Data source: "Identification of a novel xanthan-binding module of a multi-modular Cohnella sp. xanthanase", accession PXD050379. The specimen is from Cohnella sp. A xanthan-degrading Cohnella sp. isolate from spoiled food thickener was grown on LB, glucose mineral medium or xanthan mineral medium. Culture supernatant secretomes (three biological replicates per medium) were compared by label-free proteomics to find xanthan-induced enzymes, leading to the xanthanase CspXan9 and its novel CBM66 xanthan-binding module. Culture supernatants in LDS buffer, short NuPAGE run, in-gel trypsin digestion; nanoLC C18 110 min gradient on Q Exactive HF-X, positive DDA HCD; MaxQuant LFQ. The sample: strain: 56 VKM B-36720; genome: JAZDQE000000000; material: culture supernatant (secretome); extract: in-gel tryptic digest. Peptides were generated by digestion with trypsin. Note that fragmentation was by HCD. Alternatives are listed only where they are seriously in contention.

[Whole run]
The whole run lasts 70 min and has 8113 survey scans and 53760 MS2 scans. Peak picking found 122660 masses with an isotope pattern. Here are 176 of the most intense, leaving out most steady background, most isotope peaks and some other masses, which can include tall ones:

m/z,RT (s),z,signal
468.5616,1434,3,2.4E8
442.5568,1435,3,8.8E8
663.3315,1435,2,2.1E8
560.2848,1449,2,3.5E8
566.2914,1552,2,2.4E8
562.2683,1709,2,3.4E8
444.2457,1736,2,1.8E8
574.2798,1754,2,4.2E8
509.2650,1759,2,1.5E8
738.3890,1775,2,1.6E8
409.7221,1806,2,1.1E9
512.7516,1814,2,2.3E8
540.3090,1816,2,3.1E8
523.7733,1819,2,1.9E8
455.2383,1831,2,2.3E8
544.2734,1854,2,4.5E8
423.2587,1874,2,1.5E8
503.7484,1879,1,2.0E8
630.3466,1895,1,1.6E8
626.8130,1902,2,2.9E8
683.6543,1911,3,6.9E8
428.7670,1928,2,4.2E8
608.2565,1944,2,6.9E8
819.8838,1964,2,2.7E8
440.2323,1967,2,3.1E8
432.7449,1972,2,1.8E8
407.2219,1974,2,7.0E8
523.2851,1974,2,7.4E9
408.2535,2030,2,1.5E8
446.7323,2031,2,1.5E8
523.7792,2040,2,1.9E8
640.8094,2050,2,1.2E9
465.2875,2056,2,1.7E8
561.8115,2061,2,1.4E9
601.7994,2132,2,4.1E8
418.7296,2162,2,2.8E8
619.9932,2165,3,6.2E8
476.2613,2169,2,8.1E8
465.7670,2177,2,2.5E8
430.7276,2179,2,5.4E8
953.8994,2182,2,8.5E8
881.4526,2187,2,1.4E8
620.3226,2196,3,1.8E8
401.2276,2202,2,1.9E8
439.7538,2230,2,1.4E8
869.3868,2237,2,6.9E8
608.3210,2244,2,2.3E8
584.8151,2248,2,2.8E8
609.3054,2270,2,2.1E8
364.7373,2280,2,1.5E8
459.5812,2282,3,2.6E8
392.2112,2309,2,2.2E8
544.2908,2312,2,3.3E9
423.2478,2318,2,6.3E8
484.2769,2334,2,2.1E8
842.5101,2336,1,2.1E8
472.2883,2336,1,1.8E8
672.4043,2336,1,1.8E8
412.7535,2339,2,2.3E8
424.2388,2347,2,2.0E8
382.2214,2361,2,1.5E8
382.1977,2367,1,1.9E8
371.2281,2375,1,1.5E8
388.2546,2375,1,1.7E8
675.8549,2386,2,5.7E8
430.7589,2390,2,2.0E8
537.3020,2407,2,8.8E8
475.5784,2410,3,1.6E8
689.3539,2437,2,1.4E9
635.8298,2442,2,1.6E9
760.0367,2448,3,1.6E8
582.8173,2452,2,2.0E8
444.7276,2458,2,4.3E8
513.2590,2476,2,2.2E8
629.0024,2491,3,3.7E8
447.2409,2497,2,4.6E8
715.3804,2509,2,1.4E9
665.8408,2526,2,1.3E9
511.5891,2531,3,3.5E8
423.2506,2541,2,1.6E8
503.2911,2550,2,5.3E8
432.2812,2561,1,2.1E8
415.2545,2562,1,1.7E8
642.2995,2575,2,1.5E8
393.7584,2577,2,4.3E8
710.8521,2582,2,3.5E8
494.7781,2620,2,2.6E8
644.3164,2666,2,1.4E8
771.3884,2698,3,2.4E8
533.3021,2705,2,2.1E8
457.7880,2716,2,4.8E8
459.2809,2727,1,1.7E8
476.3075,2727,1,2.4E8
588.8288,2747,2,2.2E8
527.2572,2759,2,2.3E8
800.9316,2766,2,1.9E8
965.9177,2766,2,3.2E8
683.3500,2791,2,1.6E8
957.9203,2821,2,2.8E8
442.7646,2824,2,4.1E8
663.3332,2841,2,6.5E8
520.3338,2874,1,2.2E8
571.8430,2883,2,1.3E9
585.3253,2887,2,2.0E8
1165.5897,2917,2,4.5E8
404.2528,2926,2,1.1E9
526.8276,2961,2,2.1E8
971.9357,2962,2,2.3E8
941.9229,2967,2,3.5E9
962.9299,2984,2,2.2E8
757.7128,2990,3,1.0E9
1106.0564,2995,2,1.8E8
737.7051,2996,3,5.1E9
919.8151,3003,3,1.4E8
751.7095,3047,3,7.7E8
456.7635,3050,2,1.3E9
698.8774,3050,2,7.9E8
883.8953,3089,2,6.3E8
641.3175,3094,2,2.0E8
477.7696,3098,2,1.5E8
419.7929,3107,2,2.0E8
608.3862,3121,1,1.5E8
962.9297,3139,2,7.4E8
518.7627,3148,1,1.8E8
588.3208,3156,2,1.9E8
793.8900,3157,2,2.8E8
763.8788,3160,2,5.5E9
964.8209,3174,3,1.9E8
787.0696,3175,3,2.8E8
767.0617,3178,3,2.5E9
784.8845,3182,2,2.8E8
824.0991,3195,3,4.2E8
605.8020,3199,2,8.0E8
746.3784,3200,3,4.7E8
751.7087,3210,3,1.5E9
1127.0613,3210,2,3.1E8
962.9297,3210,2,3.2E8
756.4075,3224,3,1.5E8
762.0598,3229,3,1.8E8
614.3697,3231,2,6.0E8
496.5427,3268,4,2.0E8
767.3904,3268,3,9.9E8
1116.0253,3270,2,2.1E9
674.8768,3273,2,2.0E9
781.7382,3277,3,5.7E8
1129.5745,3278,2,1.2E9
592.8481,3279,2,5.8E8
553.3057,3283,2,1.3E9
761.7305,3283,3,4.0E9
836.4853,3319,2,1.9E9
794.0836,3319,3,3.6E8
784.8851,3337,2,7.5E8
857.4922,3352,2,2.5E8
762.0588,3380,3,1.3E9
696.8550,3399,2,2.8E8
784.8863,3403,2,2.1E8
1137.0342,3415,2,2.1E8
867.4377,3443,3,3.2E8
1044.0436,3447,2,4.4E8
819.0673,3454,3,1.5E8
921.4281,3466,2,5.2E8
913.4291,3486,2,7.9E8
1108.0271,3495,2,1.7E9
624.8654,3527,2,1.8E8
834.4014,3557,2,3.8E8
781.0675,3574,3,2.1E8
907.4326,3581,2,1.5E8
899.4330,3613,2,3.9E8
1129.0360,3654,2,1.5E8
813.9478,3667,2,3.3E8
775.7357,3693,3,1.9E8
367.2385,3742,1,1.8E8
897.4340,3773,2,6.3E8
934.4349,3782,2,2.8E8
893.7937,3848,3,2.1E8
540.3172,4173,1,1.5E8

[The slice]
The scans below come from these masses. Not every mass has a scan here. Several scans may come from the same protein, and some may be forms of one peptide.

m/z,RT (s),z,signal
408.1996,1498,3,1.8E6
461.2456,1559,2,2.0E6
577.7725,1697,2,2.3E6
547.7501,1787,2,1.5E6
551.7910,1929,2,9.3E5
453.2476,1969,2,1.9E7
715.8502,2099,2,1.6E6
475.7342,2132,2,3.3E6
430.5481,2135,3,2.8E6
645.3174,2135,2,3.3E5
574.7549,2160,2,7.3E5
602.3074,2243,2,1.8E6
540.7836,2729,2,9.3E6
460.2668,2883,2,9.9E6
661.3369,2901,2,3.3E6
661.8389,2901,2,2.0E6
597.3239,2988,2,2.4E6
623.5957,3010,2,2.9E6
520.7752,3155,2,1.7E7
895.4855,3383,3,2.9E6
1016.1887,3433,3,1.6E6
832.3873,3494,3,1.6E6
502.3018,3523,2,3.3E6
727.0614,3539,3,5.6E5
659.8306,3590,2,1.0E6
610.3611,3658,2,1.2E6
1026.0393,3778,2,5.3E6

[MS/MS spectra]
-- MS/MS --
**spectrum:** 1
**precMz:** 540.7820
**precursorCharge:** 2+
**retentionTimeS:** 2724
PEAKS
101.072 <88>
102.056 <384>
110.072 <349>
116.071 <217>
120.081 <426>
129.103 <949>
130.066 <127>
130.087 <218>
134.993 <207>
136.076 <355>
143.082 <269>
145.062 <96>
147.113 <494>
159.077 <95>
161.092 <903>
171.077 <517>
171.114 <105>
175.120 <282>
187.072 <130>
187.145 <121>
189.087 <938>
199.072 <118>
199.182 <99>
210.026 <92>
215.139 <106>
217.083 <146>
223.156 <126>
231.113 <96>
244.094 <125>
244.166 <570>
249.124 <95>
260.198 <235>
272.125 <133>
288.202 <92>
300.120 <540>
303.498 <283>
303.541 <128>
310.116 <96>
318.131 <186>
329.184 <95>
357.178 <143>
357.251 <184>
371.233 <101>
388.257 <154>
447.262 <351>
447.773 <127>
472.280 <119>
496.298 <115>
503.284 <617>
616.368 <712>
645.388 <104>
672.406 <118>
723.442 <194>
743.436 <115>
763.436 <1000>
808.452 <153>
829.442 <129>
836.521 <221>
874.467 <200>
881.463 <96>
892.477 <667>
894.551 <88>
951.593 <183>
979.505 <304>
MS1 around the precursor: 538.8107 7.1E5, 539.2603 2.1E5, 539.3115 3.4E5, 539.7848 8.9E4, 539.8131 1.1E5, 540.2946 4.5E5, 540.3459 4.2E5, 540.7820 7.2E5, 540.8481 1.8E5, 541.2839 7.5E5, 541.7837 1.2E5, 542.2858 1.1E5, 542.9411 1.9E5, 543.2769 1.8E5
Sequence: TSEFIDQLK [0.99]
Peak identities: imm Q (101.072); imm E (102.056); imm F (120.081); y1-H2O (129.103); y1-NH3 (130.087); y1 (147.113); a2 (161.092); b2-H2O (171.077); b2 (189.087); internal SE-H2O (199.072); internal SE (217.083); internal DQ (244.094); y2 (260.198); b3-H2O (300.120); b3 (318.131); internal IDQ (357.178); y3-NH3 (371.233); y3 (388.257); y4 (503.284); y5 (616.368); y6 (763.436); y7-H2O (874.467); y7 (892.477); y8 (979.505)
Probable second peptide in the scan: KGPVLIDIPK, charge 2, m/z 540.35; its peaks: y2 (244.166); y3 (357.251); y4 (472.280); b7 (723.442); b8 (836.521); y9 (951.593)

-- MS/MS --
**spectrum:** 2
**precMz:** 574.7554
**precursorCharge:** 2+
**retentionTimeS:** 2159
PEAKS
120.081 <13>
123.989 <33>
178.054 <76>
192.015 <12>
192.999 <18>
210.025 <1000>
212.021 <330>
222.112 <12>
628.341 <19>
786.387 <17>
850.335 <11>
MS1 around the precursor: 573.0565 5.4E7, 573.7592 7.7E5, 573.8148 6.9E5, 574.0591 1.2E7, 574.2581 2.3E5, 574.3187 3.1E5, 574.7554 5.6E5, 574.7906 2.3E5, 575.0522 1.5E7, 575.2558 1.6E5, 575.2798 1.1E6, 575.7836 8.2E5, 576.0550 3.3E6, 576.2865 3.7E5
Sequence: AGGIDIDDC[Carbamidomethyl]GR [0.60]
Peak identities: y7 (850.335)

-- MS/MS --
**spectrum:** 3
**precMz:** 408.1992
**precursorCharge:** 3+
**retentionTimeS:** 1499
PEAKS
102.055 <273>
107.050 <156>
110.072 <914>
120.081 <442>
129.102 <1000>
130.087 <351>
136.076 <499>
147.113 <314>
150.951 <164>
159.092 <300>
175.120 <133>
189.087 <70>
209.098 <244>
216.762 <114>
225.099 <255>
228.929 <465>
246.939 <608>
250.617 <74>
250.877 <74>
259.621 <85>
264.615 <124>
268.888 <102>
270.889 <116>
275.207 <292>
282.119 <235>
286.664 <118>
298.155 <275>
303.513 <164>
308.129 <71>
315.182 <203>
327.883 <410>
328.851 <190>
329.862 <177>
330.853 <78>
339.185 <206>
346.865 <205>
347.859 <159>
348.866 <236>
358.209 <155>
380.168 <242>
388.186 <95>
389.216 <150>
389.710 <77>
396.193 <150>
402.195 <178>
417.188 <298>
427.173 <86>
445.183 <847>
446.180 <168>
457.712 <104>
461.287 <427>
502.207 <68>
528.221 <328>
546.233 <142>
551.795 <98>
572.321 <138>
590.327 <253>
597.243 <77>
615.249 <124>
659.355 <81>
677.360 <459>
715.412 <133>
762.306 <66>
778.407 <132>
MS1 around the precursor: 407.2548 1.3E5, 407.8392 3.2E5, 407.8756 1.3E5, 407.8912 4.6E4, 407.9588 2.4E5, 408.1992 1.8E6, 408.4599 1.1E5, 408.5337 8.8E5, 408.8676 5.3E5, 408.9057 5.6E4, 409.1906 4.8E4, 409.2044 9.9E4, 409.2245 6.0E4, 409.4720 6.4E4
Sequence: HSGYTSEWKK [0.99]
Peak identities: imm E (102.055); imm H (110.072); y1-H2O (129.102); y1-NH3 (130.087); imm Y (136.076); y1 (147.113); imm W (159.092); internal TS (189.087); b2 (225.099); b5-H2O++ (264.615); y2 (275.207); b3 (282.119); y4-H2O++ (286.664); b6-H2O++ (308.129); internal WK (315.182); y5++ (339.185); y6++ (389.710); p-H2O+++ (402.195); a4 (417.188); b4-H2O (427.173); b4 (445.183); y3 (461.287); b5-H2O (528.221); b5 (546.233); y4-H2O (572.321); y4 (590.327); b6-H2O (615.249); y5-H2O (659.355); y5 (677.360); b7 (762.306); y6 (778.407)

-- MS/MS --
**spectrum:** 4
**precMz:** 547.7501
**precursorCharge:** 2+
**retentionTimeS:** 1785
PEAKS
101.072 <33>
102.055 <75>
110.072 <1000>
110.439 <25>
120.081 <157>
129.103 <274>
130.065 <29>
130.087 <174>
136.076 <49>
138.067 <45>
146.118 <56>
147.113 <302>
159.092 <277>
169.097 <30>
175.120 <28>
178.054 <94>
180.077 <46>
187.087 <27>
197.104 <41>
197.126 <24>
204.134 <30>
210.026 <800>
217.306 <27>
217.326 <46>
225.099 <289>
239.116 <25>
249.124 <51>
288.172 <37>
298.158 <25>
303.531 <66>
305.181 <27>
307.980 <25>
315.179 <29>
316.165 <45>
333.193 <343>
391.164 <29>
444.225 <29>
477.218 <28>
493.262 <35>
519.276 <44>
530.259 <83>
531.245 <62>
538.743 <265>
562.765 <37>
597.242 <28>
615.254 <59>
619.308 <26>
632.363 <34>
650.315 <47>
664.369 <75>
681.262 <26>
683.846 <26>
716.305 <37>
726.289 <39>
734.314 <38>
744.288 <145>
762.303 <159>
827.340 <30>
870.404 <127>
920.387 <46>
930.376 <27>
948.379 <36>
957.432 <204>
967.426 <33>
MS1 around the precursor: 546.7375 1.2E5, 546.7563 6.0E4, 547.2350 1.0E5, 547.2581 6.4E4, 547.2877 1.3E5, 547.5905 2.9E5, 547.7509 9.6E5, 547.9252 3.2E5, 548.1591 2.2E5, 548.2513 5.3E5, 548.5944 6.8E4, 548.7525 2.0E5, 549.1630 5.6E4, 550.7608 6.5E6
Relative to scan 3, the neutral mass is about 128.09 Da lighter. The peaks in common include scan 3's b2, b7 and y1. Shifted by that mass: that scan's y3 to 333.193 (y2 here), y6 to 650.315 (y5 here).
Sequence: HSGYTSEWK [0.99]
Peak identities: imm E (102.055); imm H (110.072); y1-H2O (129.103); y1-NH3 (130.087); imm Y (136.076); y1 (147.113); imm W (159.092); a2 (197.104); b2 (225.099); y2-NH3 (316.165); y2 (333.193); y3-H2O (444.225); p-H2O++ (538.743); b6-H2O (615.254); y5 (650.315); a7 (734.314); b7 (762.303); y7 (870.404); a8 (920.387); b8-H2O (930.376); b8 (948.379); y8 (957.432)

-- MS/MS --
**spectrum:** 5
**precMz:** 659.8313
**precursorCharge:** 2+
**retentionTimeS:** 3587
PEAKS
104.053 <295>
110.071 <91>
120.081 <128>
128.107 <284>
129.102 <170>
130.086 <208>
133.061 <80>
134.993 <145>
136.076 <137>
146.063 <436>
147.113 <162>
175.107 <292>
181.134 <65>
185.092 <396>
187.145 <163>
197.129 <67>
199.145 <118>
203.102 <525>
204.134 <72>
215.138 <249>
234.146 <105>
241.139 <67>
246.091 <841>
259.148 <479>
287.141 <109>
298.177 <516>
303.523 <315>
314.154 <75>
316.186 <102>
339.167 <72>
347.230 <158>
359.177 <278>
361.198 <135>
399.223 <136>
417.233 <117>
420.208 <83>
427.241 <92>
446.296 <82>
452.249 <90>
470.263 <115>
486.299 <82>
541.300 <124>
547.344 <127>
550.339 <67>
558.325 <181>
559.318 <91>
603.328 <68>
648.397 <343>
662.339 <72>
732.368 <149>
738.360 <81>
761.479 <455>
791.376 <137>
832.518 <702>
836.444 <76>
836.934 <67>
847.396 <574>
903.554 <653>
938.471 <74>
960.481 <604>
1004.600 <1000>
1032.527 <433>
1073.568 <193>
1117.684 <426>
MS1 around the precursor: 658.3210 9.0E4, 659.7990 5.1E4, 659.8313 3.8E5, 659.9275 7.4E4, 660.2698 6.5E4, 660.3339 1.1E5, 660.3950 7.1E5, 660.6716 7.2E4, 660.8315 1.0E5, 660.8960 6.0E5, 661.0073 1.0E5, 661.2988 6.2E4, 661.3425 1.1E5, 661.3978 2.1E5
Sequence: MNIIDELEWR [0.99]
Peak identities: imm M (104.053); b2 (246.091); b3 (359.177); y2 (361.198); y4 (603.328); y5 (732.368); y6 (847.396); y7 (960.481); y8 (1073.568)
Probable second peptide in the scan: TTLTAAITTVLSK, charge 2, m/z 660.39; its peaks: y1 (147.113); b2 (203.102); y2 (234.146); b3 (316.186); y3 (347.230); b4 (417.233); y4 (446.296); y5 (547.344); y6 (648.397); y7 (761.479); y8 (832.518); y9 (903.554); y10 (1004.600); y11 (1117.684)

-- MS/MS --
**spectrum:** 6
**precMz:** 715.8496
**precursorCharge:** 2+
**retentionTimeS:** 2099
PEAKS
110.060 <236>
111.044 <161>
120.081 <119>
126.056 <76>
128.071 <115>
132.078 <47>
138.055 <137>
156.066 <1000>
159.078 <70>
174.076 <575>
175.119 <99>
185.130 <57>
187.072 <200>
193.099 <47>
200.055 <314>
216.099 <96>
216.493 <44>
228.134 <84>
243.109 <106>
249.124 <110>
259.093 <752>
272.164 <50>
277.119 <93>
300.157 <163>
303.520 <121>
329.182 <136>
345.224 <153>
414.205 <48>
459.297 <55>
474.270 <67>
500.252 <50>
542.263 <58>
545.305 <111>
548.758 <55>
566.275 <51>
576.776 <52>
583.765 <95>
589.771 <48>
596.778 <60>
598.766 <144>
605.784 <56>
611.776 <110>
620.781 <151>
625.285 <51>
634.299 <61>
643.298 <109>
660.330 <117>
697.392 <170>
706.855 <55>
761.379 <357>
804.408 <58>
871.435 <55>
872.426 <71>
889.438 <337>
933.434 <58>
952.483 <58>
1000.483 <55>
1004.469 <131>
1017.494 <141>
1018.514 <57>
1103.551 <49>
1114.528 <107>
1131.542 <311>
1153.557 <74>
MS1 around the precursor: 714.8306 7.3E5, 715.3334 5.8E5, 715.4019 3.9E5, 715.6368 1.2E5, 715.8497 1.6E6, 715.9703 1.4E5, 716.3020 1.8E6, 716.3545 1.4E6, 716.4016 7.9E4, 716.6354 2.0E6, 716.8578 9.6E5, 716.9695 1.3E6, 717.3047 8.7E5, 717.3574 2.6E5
Sequence: DAINQQTDAEGLR [0.99]
Peak identities: a2 (159.078); y1 (175.119); b2 (187.072); a3 (272.164); b3 (300.157); y3 (345.224); b4 (414.205); y4 (474.270); y9-H2O++ (500.252); b5 (542.263); y5 (545.305); y10++ (566.275); y6-NH3 (643.298); y6 (660.330); y7 (761.379); y8-H2O (871.435); y8 (889.438); y9-NH3 (1000.483); y9 (1017.494); y10-NH3 (1114.528); y10 (1131.542)

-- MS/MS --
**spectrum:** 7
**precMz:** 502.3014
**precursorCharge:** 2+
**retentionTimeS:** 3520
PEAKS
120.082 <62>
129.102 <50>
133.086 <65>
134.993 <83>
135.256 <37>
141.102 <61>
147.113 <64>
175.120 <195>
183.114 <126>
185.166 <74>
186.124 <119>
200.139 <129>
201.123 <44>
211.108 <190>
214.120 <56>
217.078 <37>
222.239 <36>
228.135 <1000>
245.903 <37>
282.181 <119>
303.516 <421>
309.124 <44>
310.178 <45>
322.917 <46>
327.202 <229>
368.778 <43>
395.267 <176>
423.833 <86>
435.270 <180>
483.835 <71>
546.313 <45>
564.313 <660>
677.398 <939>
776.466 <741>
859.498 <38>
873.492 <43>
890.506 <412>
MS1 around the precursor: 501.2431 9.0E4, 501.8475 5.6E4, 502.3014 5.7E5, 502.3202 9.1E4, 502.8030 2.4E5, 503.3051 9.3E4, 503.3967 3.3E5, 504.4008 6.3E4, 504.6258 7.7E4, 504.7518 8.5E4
Sequence: INVIEFLR [0.99]
Peak identities: imm F (120.082); y1 (175.120); internal NV-CO (186.124); a2 (200.139); b2-NH3 (211.108); internal NV (214.120); b2 (228.135); b3-NH3 (310.178); b3 (327.202); y3 (435.270); y4 (564.313); y5 (677.398); y6 (776.466); y7-NH3 (873.492); y7 (890.506)

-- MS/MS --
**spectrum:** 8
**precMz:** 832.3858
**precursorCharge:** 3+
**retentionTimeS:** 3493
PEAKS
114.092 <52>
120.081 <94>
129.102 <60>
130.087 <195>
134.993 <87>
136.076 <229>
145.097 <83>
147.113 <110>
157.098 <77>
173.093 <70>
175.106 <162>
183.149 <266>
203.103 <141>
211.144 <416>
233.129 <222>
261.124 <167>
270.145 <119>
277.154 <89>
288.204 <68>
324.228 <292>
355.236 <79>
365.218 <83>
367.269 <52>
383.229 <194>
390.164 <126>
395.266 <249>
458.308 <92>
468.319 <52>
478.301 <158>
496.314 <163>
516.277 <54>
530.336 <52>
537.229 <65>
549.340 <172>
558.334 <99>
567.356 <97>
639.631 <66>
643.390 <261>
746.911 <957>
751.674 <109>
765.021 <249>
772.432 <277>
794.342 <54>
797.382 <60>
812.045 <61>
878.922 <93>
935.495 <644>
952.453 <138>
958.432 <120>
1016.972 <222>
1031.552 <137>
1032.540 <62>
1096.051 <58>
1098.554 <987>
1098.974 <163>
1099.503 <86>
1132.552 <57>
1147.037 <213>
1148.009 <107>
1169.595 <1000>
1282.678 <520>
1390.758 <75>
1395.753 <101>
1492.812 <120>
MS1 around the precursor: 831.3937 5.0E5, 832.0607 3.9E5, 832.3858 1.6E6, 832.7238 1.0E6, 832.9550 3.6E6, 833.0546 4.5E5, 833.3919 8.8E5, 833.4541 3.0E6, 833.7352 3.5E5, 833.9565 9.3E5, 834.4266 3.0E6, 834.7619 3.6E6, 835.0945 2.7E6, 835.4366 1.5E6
Sequence: TTPYEFYQFWANTDDRDVVK [0.90]
Peak identities: imm F (120.081); y1-H2O (129.102); y1-NH3 (130.087); imm Y (136.076); y1 (147.113); a2 (175.106); b2 (203.103); y18+++ (765.021); y13++ (797.382); y14++ (878.922); y15++ (952.453); y16++ (1016.972); y10 (1132.552); y18++ (1147.037)

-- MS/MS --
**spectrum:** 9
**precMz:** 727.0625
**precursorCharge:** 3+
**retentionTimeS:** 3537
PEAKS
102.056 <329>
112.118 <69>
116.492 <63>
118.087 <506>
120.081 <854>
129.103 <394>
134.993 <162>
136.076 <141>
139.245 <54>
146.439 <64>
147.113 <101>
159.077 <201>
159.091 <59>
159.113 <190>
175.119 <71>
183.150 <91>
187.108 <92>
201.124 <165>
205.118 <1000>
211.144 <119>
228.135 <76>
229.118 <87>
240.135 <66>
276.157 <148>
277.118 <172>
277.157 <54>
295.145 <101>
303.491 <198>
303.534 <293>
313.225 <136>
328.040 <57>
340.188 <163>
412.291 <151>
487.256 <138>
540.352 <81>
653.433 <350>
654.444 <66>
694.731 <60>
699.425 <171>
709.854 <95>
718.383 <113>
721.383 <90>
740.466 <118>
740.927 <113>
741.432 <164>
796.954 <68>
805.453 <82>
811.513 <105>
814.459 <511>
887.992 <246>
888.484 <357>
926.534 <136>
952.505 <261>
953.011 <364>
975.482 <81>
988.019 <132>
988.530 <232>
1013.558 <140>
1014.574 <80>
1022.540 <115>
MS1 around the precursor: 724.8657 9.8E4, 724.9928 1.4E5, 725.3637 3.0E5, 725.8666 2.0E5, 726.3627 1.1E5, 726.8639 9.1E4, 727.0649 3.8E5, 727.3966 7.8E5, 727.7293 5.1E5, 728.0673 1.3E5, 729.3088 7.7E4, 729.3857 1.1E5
Sequence: KAIVQLSADSKPLEFFEASV [0.99]
Peak identities: imm E (102.056); y1 (118.087); imm F (120.081); internal SA (159.077); internal PL-CO (183.150); y2-H2O (187.108); internal LS (201.124); y2 (205.118); internal PL (211.144); internal VQ (228.135); y3 (276.157); internal EF (277.118); internal FF (295.145); b3 (313.225); internal PLE (340.188); b4 (412.291); internal PLEF (487.256); b5 (540.352); b6 (653.433); p-NH3+++ (721.383); b7 (740.466); b14++ (740.927); b14++ M+1 (741.432); b15-H2O++ (805.453); b8 (811.513); b15++ (814.459); b16++ (887.992); b9 (926.534); b17++ (952.505); b17++ M+1 (953.011); b18++ (988.019); b10 (1013.558); b19-H2O++ (1022.540)

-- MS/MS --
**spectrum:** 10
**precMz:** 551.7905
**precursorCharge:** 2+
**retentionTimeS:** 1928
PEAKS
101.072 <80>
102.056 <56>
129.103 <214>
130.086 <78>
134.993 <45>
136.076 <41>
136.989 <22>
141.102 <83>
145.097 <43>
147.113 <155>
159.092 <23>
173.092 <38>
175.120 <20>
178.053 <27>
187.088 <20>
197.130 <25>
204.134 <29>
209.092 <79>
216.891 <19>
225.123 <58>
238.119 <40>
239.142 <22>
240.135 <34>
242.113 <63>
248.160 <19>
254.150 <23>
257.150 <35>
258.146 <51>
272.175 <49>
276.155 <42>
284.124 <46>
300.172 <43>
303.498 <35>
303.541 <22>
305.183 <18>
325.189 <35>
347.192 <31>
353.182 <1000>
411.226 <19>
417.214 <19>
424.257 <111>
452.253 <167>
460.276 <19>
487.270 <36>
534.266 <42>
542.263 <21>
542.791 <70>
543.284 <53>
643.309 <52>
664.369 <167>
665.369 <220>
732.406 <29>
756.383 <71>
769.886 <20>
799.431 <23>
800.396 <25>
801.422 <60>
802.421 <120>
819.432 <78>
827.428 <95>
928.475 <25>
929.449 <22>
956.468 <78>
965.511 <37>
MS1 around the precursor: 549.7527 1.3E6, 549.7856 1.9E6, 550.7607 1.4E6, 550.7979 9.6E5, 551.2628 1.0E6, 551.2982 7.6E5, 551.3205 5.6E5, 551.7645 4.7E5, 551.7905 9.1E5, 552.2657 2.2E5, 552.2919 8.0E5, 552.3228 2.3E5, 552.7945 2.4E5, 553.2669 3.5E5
Sequence: ERIDELAEK [0.98]
Peak identities: a1 (102.056); y1-H2O (129.103); y1-NH3 (130.086); y1 (147.113); y2-H2O (258.146); y2 (276.155); y3 (347.192); y4 (460.276); y8++ (487.270); p-H2O++ (542.791); p-NH3++ (543.284); b5 (643.309); b6 (756.383); a7 (799.431); y7-NH3 (800.396); b7 (827.428); a8 (928.475); b8 (956.468)

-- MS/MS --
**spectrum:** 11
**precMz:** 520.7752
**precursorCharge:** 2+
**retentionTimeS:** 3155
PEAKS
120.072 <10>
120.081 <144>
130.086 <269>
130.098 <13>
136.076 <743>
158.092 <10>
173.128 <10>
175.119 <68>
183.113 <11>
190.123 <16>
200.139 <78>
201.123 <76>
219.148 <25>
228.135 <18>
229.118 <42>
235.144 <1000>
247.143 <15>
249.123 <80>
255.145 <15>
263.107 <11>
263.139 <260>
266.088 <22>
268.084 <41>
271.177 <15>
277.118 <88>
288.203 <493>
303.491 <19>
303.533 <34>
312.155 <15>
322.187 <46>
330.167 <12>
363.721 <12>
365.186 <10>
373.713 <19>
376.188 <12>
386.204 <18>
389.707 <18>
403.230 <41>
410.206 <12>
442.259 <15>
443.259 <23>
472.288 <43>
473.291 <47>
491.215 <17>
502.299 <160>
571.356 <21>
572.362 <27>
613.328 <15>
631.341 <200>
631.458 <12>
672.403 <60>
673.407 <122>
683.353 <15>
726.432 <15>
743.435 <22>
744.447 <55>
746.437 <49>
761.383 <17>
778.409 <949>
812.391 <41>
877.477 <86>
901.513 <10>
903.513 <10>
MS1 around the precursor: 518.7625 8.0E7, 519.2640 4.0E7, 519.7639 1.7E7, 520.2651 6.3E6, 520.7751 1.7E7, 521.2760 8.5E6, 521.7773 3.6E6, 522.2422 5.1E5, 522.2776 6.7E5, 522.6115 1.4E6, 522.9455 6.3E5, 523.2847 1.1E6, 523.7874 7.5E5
Sequence: YVFEVDLR [0.99]
Peak identities: imm F (120.081); imm Y (136.076); y1-NH3 (158.092); y1 (175.119); internal EV-CO (201.123); internal VF-CO (219.148); internal EV (229.118); a2 (235.144); internal VF (247.143); internal FE-CO (249.123); b2 (263.139); y2-NH3 (271.177); internal FE (277.118); y2 (288.203); internal VFE (376.188); y3-NH3 (386.204); y6++ (389.707); y3 (403.230); b3 (410.206); internal FEVD (491.215); y4 (502.299); y5-H2O (613.328); y5 (631.341); y6-NH3 (761.383); y6 (778.409); y7 (877.477)

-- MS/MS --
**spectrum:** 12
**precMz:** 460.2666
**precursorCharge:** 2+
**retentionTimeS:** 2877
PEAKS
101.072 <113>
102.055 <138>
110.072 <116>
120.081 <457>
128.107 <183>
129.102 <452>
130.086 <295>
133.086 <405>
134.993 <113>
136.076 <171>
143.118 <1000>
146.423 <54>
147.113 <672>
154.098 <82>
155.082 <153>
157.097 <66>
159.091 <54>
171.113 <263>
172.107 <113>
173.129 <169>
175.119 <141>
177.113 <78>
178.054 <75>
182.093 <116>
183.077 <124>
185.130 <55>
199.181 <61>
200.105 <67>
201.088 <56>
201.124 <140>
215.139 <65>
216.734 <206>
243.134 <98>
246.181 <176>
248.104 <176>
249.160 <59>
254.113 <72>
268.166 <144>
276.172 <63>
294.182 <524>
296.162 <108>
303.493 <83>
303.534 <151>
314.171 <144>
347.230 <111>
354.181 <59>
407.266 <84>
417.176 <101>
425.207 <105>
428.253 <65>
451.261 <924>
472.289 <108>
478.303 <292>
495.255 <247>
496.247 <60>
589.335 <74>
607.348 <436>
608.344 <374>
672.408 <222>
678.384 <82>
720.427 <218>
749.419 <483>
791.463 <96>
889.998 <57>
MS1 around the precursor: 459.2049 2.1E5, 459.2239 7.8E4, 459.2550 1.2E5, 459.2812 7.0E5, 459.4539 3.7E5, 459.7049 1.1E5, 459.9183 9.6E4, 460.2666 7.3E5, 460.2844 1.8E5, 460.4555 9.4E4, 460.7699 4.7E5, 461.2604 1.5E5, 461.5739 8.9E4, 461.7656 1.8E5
Sequence: QAIEAIFK [0.99]
Peak identities: a1 (101.072); imm E (102.055); imm F (120.081); y1-H2O (129.102); y1-NH3 (130.086); y1 (147.113); a2 (172.107); b2-H2O (182.093); b2-NH3 (183.077); internal AI (185.130); b2 (200.105); internal EA (201.088); internal IE-CO (215.139); internal IE (243.134); y2-H2O (276.172); y2 (294.182); b3-NH3 (296.162); internal AIE (314.171); y3 (407.266); b4-NH3 (425.207); p-H2O++ (451.261); y4 (478.303); b5-H2O (495.255); b5-NH3 (496.247); y5-H2O (589.335); y5 (607.348); b6-H2O (608.344); y6 (720.427); y7 (791.463)

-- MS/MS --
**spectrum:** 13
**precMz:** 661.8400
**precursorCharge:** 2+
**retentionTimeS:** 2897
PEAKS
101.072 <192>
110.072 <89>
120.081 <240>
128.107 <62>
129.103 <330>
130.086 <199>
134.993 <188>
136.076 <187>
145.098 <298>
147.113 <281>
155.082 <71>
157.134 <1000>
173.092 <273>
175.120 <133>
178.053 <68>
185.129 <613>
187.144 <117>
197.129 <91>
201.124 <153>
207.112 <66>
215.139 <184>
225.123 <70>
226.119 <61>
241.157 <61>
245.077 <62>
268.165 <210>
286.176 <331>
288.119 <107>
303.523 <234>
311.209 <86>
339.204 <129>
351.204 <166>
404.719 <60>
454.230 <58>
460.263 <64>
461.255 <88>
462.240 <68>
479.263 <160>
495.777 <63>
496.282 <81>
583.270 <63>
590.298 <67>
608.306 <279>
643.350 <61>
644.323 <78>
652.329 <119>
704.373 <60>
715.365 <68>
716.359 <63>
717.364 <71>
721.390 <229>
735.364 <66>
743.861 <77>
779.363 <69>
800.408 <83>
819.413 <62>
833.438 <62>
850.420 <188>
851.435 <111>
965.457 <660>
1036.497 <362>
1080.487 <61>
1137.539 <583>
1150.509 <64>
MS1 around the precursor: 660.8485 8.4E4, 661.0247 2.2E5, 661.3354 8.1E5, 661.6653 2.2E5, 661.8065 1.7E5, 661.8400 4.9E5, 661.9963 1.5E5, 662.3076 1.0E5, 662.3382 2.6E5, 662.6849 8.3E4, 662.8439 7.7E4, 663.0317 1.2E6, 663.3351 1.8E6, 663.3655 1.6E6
Sequence: ALTADEIEQGFK via the M+1 peak [0.99]
Peak identities: imm Q (101.072); imm F (120.081); y1-H2O (129.103); y1-NH3 (130.086); internal TA-CO (145.098); y1 (147.113); internal TA-H2O (155.082); a2 (157.134); internal TA (173.092); b2 (185.129); internal LT-CO (187.144); internal LT-H2O (197.129); internal LT (215.139); internal DE (245.077); b3-H2O (268.165); b3 (286.176); internal TAD (288.119); b4-H2O (339.204); y3 (351.204); b5-H2O (454.230); y4-H2O (461.255); y4-NH3 (462.240); y4 (479.263); b6-H2O (583.270); y5-H2O (590.298); y5 (608.306); p-H2O++ (652.329); y6 (721.390); y8 (965.457); y9 (1036.497); y10 (1137.539)

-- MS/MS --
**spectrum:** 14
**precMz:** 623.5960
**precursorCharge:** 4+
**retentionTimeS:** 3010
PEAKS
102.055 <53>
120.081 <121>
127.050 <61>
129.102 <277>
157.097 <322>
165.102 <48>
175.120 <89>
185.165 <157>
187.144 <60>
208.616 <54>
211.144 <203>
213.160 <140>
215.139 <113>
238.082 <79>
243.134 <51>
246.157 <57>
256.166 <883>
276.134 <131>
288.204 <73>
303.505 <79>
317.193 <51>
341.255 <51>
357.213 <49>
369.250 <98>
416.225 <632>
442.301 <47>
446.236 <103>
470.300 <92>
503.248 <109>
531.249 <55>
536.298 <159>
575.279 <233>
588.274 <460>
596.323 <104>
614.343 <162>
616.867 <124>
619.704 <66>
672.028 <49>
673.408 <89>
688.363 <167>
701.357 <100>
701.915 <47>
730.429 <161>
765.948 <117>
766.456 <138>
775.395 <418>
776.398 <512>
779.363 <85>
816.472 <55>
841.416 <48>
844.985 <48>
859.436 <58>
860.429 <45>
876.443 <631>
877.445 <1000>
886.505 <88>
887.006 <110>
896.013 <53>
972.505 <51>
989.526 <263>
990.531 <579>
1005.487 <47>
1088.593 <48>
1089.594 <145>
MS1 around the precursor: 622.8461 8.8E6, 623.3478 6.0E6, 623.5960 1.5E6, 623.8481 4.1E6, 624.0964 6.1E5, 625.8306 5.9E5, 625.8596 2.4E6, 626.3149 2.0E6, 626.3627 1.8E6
Sequence: FQLAGHRPVILIGGATGTIGDPSGR via the M+1 peak [0.99]
Peak identities: imm F (120.081); y1 (175.120); y4++ (208.616); b2 (276.134); y4 (416.225); y5 (531.249); y6 (588.274); b11++ (616.867); b12++ (673.408); y7 (701.357); b13++ (701.915); b14++ (730.429); b15++ (765.948); b15++ M+1 (766.456); b16++ (816.472); y9-H2O (841.416); b17++ (844.985); b18-H2O++ (886.505); b18-H2O++ M+1 (887.006); b9-NH3 (989.526); b9-NH3 M+1 (990.531)

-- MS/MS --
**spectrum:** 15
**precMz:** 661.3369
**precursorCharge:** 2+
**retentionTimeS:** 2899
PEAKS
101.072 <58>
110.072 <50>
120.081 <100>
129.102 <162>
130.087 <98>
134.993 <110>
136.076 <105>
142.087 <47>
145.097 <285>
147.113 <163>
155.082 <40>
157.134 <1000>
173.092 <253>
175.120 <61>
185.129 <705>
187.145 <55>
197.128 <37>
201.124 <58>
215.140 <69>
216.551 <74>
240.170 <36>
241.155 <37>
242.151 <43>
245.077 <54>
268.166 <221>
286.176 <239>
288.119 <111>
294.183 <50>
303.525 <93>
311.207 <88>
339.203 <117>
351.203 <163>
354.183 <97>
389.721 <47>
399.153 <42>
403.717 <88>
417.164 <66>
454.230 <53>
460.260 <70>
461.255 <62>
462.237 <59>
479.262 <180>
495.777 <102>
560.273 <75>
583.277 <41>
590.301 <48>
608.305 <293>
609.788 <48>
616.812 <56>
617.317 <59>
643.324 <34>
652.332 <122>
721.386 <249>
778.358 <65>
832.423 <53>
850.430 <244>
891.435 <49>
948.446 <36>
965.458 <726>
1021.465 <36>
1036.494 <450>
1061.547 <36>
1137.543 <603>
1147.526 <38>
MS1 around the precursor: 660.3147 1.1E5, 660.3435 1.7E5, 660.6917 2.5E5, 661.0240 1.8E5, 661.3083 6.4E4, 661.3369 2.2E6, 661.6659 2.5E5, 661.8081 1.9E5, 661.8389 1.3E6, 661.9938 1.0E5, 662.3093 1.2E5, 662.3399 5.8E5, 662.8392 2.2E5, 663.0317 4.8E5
Sequence: ALTADEIEQGFK [0.99]
Peak identities: imm Q (101.072); imm F (120.081); y1-H2O (129.102); y1-NH3 (130.087); internal TA-CO (145.097); y1 (147.113); internal TA-H2O (155.082); a2 (157.134); internal TA (173.092); b2 (185.129); internal LT-CO (187.145); internal LT-H2O (197.128); internal LT (215.140); internal DE (245.077); b3-H2O (268.166); b3 (286.176); internal TAD (288.119); y2 (294.183); b4-H2O (339.203); y3 (351.203); internal TADE (417.164); b5-H2O (454.230); y4-H2O (461.255); y4-NH3 (462.237); y4 (479.262); y10-H2O++ (560.273); b6-H2O (583.277); y5 (608.305); y11-H2O++ (616.812); y11-H2O++ M+1 (617.317); p-H2O++ (652.332); y6 (721.386); y7-H2O (832.423); y7 (850.430); y8 (965.458); y9 (1036.494); y10 (1137.543)

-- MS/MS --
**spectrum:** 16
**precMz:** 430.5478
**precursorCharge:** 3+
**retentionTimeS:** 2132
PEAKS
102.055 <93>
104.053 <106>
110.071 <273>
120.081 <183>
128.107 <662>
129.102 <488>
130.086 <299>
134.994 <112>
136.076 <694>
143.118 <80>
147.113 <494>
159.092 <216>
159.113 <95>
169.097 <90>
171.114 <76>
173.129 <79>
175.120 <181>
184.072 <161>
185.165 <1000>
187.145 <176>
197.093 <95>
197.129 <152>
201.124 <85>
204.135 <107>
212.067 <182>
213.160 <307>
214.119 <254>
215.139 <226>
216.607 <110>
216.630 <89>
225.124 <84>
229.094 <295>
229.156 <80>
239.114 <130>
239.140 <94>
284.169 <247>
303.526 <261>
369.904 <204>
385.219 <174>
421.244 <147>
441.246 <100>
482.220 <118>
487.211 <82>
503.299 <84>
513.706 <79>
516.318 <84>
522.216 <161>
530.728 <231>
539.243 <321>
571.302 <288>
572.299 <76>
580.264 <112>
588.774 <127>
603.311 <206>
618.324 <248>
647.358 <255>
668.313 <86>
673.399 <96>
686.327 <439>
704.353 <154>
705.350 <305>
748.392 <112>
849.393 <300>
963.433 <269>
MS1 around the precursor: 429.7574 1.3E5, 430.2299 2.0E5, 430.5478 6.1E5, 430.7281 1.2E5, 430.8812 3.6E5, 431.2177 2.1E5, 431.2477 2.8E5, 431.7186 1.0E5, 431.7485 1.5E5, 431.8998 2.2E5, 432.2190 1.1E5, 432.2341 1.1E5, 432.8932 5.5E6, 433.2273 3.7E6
Sequence: IVNNYDWTHK [0.99]
Peak identities: imm H (110.071); y1-H2O (129.102); y1-NH3 (130.086); imm Y (136.076); y1 (147.113); imm W (159.092); a2 (185.165); b2 (213.160); internal VN (214.119); internal NN (229.094); internal TH (239.114); y2 (284.169); y3 (385.219); b4 (441.246); y7++ (482.220); y8-NH3++ (530.728); y8++ (539.243); y4 (571.302); y9-NH3++ (580.264); y9++ (588.774); y5-H2O (668.313); y5 (686.327); y6 (849.393); y7 (963.433)

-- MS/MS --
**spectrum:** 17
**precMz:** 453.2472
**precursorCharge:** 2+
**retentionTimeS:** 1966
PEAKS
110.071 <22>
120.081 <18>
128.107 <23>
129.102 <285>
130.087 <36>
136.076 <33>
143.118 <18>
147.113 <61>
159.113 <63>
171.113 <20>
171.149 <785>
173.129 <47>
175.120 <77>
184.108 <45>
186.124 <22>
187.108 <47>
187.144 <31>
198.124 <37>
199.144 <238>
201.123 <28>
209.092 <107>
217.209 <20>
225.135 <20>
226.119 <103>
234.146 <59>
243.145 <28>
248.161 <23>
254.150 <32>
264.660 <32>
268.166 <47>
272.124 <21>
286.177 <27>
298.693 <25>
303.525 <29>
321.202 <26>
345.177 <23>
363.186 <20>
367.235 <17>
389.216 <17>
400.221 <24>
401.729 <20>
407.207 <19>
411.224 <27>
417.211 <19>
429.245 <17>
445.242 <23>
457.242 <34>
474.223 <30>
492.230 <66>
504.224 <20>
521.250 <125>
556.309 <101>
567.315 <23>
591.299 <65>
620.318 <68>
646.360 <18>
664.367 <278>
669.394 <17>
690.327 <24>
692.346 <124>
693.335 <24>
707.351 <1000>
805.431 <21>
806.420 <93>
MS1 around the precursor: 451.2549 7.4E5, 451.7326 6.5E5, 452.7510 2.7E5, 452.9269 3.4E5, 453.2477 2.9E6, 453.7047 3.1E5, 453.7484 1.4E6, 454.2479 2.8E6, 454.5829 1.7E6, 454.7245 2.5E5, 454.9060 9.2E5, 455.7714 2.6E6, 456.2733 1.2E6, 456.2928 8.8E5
Sequence: VVSVNTMR [0.99]
Peak identities: internal VS-CO (159.113); a2 (171.149); y1 (175.120); internal VS (187.108); b2 (199.144); b3-H2O (268.166); b3 (286.177); y6-H2O++ (345.177); b4-H2O (367.235); internal VSVN (400.221); y3 (407.207); y4-NH3 (504.224); y4 (521.250); y5 (620.318); y6-NH3 (690.327); y6 (707.351); y7 (806.420)

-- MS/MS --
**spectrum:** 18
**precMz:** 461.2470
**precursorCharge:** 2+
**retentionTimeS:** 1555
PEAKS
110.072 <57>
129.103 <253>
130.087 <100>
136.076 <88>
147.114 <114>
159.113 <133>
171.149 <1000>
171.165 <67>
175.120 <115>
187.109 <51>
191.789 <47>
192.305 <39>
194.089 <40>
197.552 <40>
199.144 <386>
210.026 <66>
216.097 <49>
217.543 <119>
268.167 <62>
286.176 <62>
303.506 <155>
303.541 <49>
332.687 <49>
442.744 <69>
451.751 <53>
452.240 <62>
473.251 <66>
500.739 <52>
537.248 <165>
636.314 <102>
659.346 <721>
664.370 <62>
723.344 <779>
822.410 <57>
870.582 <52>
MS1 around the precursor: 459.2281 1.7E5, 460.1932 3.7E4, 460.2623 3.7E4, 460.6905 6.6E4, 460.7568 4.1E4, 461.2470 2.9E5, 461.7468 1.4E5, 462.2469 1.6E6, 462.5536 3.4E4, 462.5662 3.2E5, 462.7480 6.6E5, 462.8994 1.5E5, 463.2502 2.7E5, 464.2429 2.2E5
Relative to scan 17, this peptide measures about 16.00 Da heavier. Shared peaks include that scan's b2, b3 and y1. Moved by the same mass: scan 17's y4 to 537.248, y5 to 636.314, y6 to 723.344, y7 to 822.410.
Sequence: VVSVNTM[Oxidation]R [0.99]
Peak identities: internal VS-CO (159.113); a2 (171.149); y1 (175.120); internal VS (187.109); b2 (199.144); internal NT (216.097); b3-H2O (268.167); b3 (286.176); p-H2O++ (452.240); y4-CH4SO (473.251); y4 (537.248); y5 (636.314); y6-CH4SO (659.346); y6 (723.344); y7 (822.410)

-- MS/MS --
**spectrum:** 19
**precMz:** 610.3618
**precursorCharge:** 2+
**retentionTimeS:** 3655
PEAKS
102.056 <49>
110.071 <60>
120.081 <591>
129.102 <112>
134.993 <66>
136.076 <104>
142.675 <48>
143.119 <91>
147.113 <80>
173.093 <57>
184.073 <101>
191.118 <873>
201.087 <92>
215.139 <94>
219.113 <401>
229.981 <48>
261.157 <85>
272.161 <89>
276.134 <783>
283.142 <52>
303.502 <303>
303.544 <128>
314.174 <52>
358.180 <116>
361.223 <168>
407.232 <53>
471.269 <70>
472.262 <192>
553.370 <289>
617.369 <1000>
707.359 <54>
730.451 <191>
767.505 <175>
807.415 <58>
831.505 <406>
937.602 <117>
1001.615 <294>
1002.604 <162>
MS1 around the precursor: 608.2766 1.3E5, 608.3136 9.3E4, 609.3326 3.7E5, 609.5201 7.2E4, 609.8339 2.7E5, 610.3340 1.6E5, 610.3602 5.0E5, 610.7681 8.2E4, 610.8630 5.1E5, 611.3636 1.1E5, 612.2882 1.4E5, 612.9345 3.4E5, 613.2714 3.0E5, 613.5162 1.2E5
Sequence: AFGLTIPLM[Oxidation]LK [0.99]
Peak identities: imm F (120.081); y1-H2O (129.102); y1 (147.113); a2 (191.118); internal LT (215.139); b2 (219.113); internal GLT (272.161); b3 (276.134); internal PLM[Oxidation] (358.180); y3 (407.232); b5-H2O (472.262); y5-CH4SO (553.370); y5 (617.369); y6 (730.451); y7-CH4SO (767.505); y7 (831.505); y9 (1001.615)

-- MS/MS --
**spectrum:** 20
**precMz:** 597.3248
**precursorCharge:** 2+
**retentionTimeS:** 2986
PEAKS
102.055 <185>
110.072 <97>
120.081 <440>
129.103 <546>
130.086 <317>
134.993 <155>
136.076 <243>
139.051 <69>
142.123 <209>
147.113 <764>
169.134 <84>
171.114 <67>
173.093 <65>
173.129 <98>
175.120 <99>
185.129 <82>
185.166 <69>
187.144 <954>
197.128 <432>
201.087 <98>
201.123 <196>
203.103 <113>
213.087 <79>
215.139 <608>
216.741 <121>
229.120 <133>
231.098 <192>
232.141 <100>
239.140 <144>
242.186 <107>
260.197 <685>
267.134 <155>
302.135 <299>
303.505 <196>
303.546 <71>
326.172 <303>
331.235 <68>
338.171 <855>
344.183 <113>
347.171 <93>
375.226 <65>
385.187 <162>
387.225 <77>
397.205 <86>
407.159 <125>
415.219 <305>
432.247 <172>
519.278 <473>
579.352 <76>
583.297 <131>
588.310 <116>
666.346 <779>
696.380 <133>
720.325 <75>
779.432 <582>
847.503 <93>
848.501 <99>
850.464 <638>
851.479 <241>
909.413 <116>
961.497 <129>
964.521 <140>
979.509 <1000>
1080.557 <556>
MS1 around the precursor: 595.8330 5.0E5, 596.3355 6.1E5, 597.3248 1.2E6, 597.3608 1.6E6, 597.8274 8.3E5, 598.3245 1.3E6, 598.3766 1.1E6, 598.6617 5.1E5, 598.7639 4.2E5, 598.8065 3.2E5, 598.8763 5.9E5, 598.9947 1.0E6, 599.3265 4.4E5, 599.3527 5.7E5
Sequence: no reliable match

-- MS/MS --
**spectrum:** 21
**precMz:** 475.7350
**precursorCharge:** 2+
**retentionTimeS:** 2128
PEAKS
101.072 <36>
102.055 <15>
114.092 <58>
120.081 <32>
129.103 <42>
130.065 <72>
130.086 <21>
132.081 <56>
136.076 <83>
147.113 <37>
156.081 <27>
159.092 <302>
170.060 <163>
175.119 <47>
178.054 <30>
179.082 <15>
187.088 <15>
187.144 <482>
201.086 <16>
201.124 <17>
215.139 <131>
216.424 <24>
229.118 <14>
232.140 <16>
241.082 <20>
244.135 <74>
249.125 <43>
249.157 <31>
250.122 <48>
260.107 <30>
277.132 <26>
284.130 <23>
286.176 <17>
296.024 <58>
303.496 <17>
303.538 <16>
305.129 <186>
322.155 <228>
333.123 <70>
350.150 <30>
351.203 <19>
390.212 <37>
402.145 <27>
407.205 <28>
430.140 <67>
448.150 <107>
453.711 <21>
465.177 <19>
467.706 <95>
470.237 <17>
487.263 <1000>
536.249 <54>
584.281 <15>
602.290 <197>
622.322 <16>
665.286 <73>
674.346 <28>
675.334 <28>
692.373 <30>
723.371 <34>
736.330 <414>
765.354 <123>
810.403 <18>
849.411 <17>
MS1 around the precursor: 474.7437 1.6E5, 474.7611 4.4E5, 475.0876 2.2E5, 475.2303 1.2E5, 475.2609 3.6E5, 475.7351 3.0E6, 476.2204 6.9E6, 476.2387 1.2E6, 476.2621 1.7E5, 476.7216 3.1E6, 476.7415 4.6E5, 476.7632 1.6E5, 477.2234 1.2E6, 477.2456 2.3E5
Sequence: TLAEEMTR [0.99]
Peak identities: imm E (102.055); y1 (175.119); a2 (187.144); b2 (215.139); b3 (286.176); y3 (407.205); y4 (536.249); y5 (665.286); y6 (736.330); y7 (849.411)

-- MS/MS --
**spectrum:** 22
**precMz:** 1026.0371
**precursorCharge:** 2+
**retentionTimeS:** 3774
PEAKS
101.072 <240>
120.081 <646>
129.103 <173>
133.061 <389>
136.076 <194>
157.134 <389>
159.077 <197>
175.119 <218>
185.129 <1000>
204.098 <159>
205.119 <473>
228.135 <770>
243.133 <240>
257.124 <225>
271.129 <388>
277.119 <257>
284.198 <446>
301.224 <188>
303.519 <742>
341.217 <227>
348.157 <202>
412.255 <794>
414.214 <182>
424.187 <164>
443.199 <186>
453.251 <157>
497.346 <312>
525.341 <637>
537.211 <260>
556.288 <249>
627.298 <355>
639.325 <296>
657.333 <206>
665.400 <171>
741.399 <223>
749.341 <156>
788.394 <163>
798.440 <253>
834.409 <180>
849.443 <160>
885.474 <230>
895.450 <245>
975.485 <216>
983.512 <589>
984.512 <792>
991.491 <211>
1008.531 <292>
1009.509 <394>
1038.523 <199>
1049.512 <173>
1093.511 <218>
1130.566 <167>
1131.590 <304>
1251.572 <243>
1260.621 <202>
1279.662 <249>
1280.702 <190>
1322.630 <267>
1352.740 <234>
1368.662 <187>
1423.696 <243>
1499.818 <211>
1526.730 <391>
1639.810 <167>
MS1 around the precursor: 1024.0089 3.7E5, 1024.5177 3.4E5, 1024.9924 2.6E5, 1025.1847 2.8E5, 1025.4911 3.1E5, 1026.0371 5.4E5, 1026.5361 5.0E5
Relative to scan 9, the neutral mass is about 128.11 Da lighter. Recurring here: scan 9's y2. Shifted by that mass: scan 9's b5 to 412.255 (b4 here), b9 to 798.440 (b8 here).
Sequence: AIVQLSADSKPLEFFEASV [0.99]
Peak identities: imm Q (101.072); imm F (120.081); a2 (157.134); b2 (185.129); y2 (205.119); b3 (284.198); internal IVQ (341.217); internal FEA (348.157); b4 (412.255); internal EFF (424.187); a5 (497.346); b5 (525.341); b7-H2O (665.400); b14-H2O++ (741.399); b8 (798.440); b9 (885.474); y9 (1038.523); b13 (1352.740); y12 (1368.662); b14 (1499.818); y14 (1526.730); y15 (1639.810)

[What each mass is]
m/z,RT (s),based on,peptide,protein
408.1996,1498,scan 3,HSGYTSEWKK,rplW
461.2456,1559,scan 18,VVSVNTM[Oxidation]R,rplW
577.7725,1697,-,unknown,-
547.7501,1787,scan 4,HSGYTSEWK,rplW
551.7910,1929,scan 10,ERIDELAEK,tyrS
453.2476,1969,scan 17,VVSVNTMR,rplW
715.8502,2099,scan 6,DAINQQTDAEGLR,tyrS
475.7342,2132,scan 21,TLAEEMTR,tyrS
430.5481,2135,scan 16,IVNNYDWTHK,tyrS
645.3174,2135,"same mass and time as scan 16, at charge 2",IVNNYDWTHK,tyrS
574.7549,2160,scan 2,AGGIDIDDC[Carbamidomethyl]GR (uncertain),"rimP, if the peptide is right"
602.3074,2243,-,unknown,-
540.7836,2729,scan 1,TSEFIDQLK,rplW
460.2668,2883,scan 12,QAIEAIFK,rplW
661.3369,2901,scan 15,ALTADEIEQGFK,tyrS
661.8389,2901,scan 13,ALTADEIEQGFK via the M+1 peak,tyrS
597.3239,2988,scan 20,unknown,-
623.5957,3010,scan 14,FQLAGHRPVILIGGATGTIGDPSGR via the M+1 peak,tyrS
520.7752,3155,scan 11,YVFEVDLR,rplW
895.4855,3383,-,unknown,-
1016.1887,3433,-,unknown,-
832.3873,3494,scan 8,TTPYEFYQFWANTDDRDVVK,tyrS
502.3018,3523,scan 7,INVIEFLR,tyrS
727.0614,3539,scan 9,KAIVQLSADSKPLEFFEASV,rplW
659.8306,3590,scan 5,MNIIDELEWR,tyrS
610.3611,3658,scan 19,AFGLTIPLM[Oxidation]LK,tyrS
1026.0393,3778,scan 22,AIVQLSADSKPLEFFEASV,rplW

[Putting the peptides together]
- Scans 1, 3, 4, 9, 11, 12, 17, 18 and 22: 8 peptides of Large ribosomal subunit protein uL23 (rplW, A0ABT6TC19, Cohnella hashimotonis). These scans cover residues 17-33, 41-48, 51-58 and 69-97 of its 97 residues.
- Scans 5, 6, 7, 8, 10, 13, 14, 15, 16, 19 and 21: 10 peptides of Tyrosine--tRNA ligase (tyrS, A0ABT6TIT7, Cohnella hashimotonis). These scans cover residues 1-23, 58-82, 121-138, 217-227, 248-267, 278-286, 299-306 and 331-342 of its 422 residues.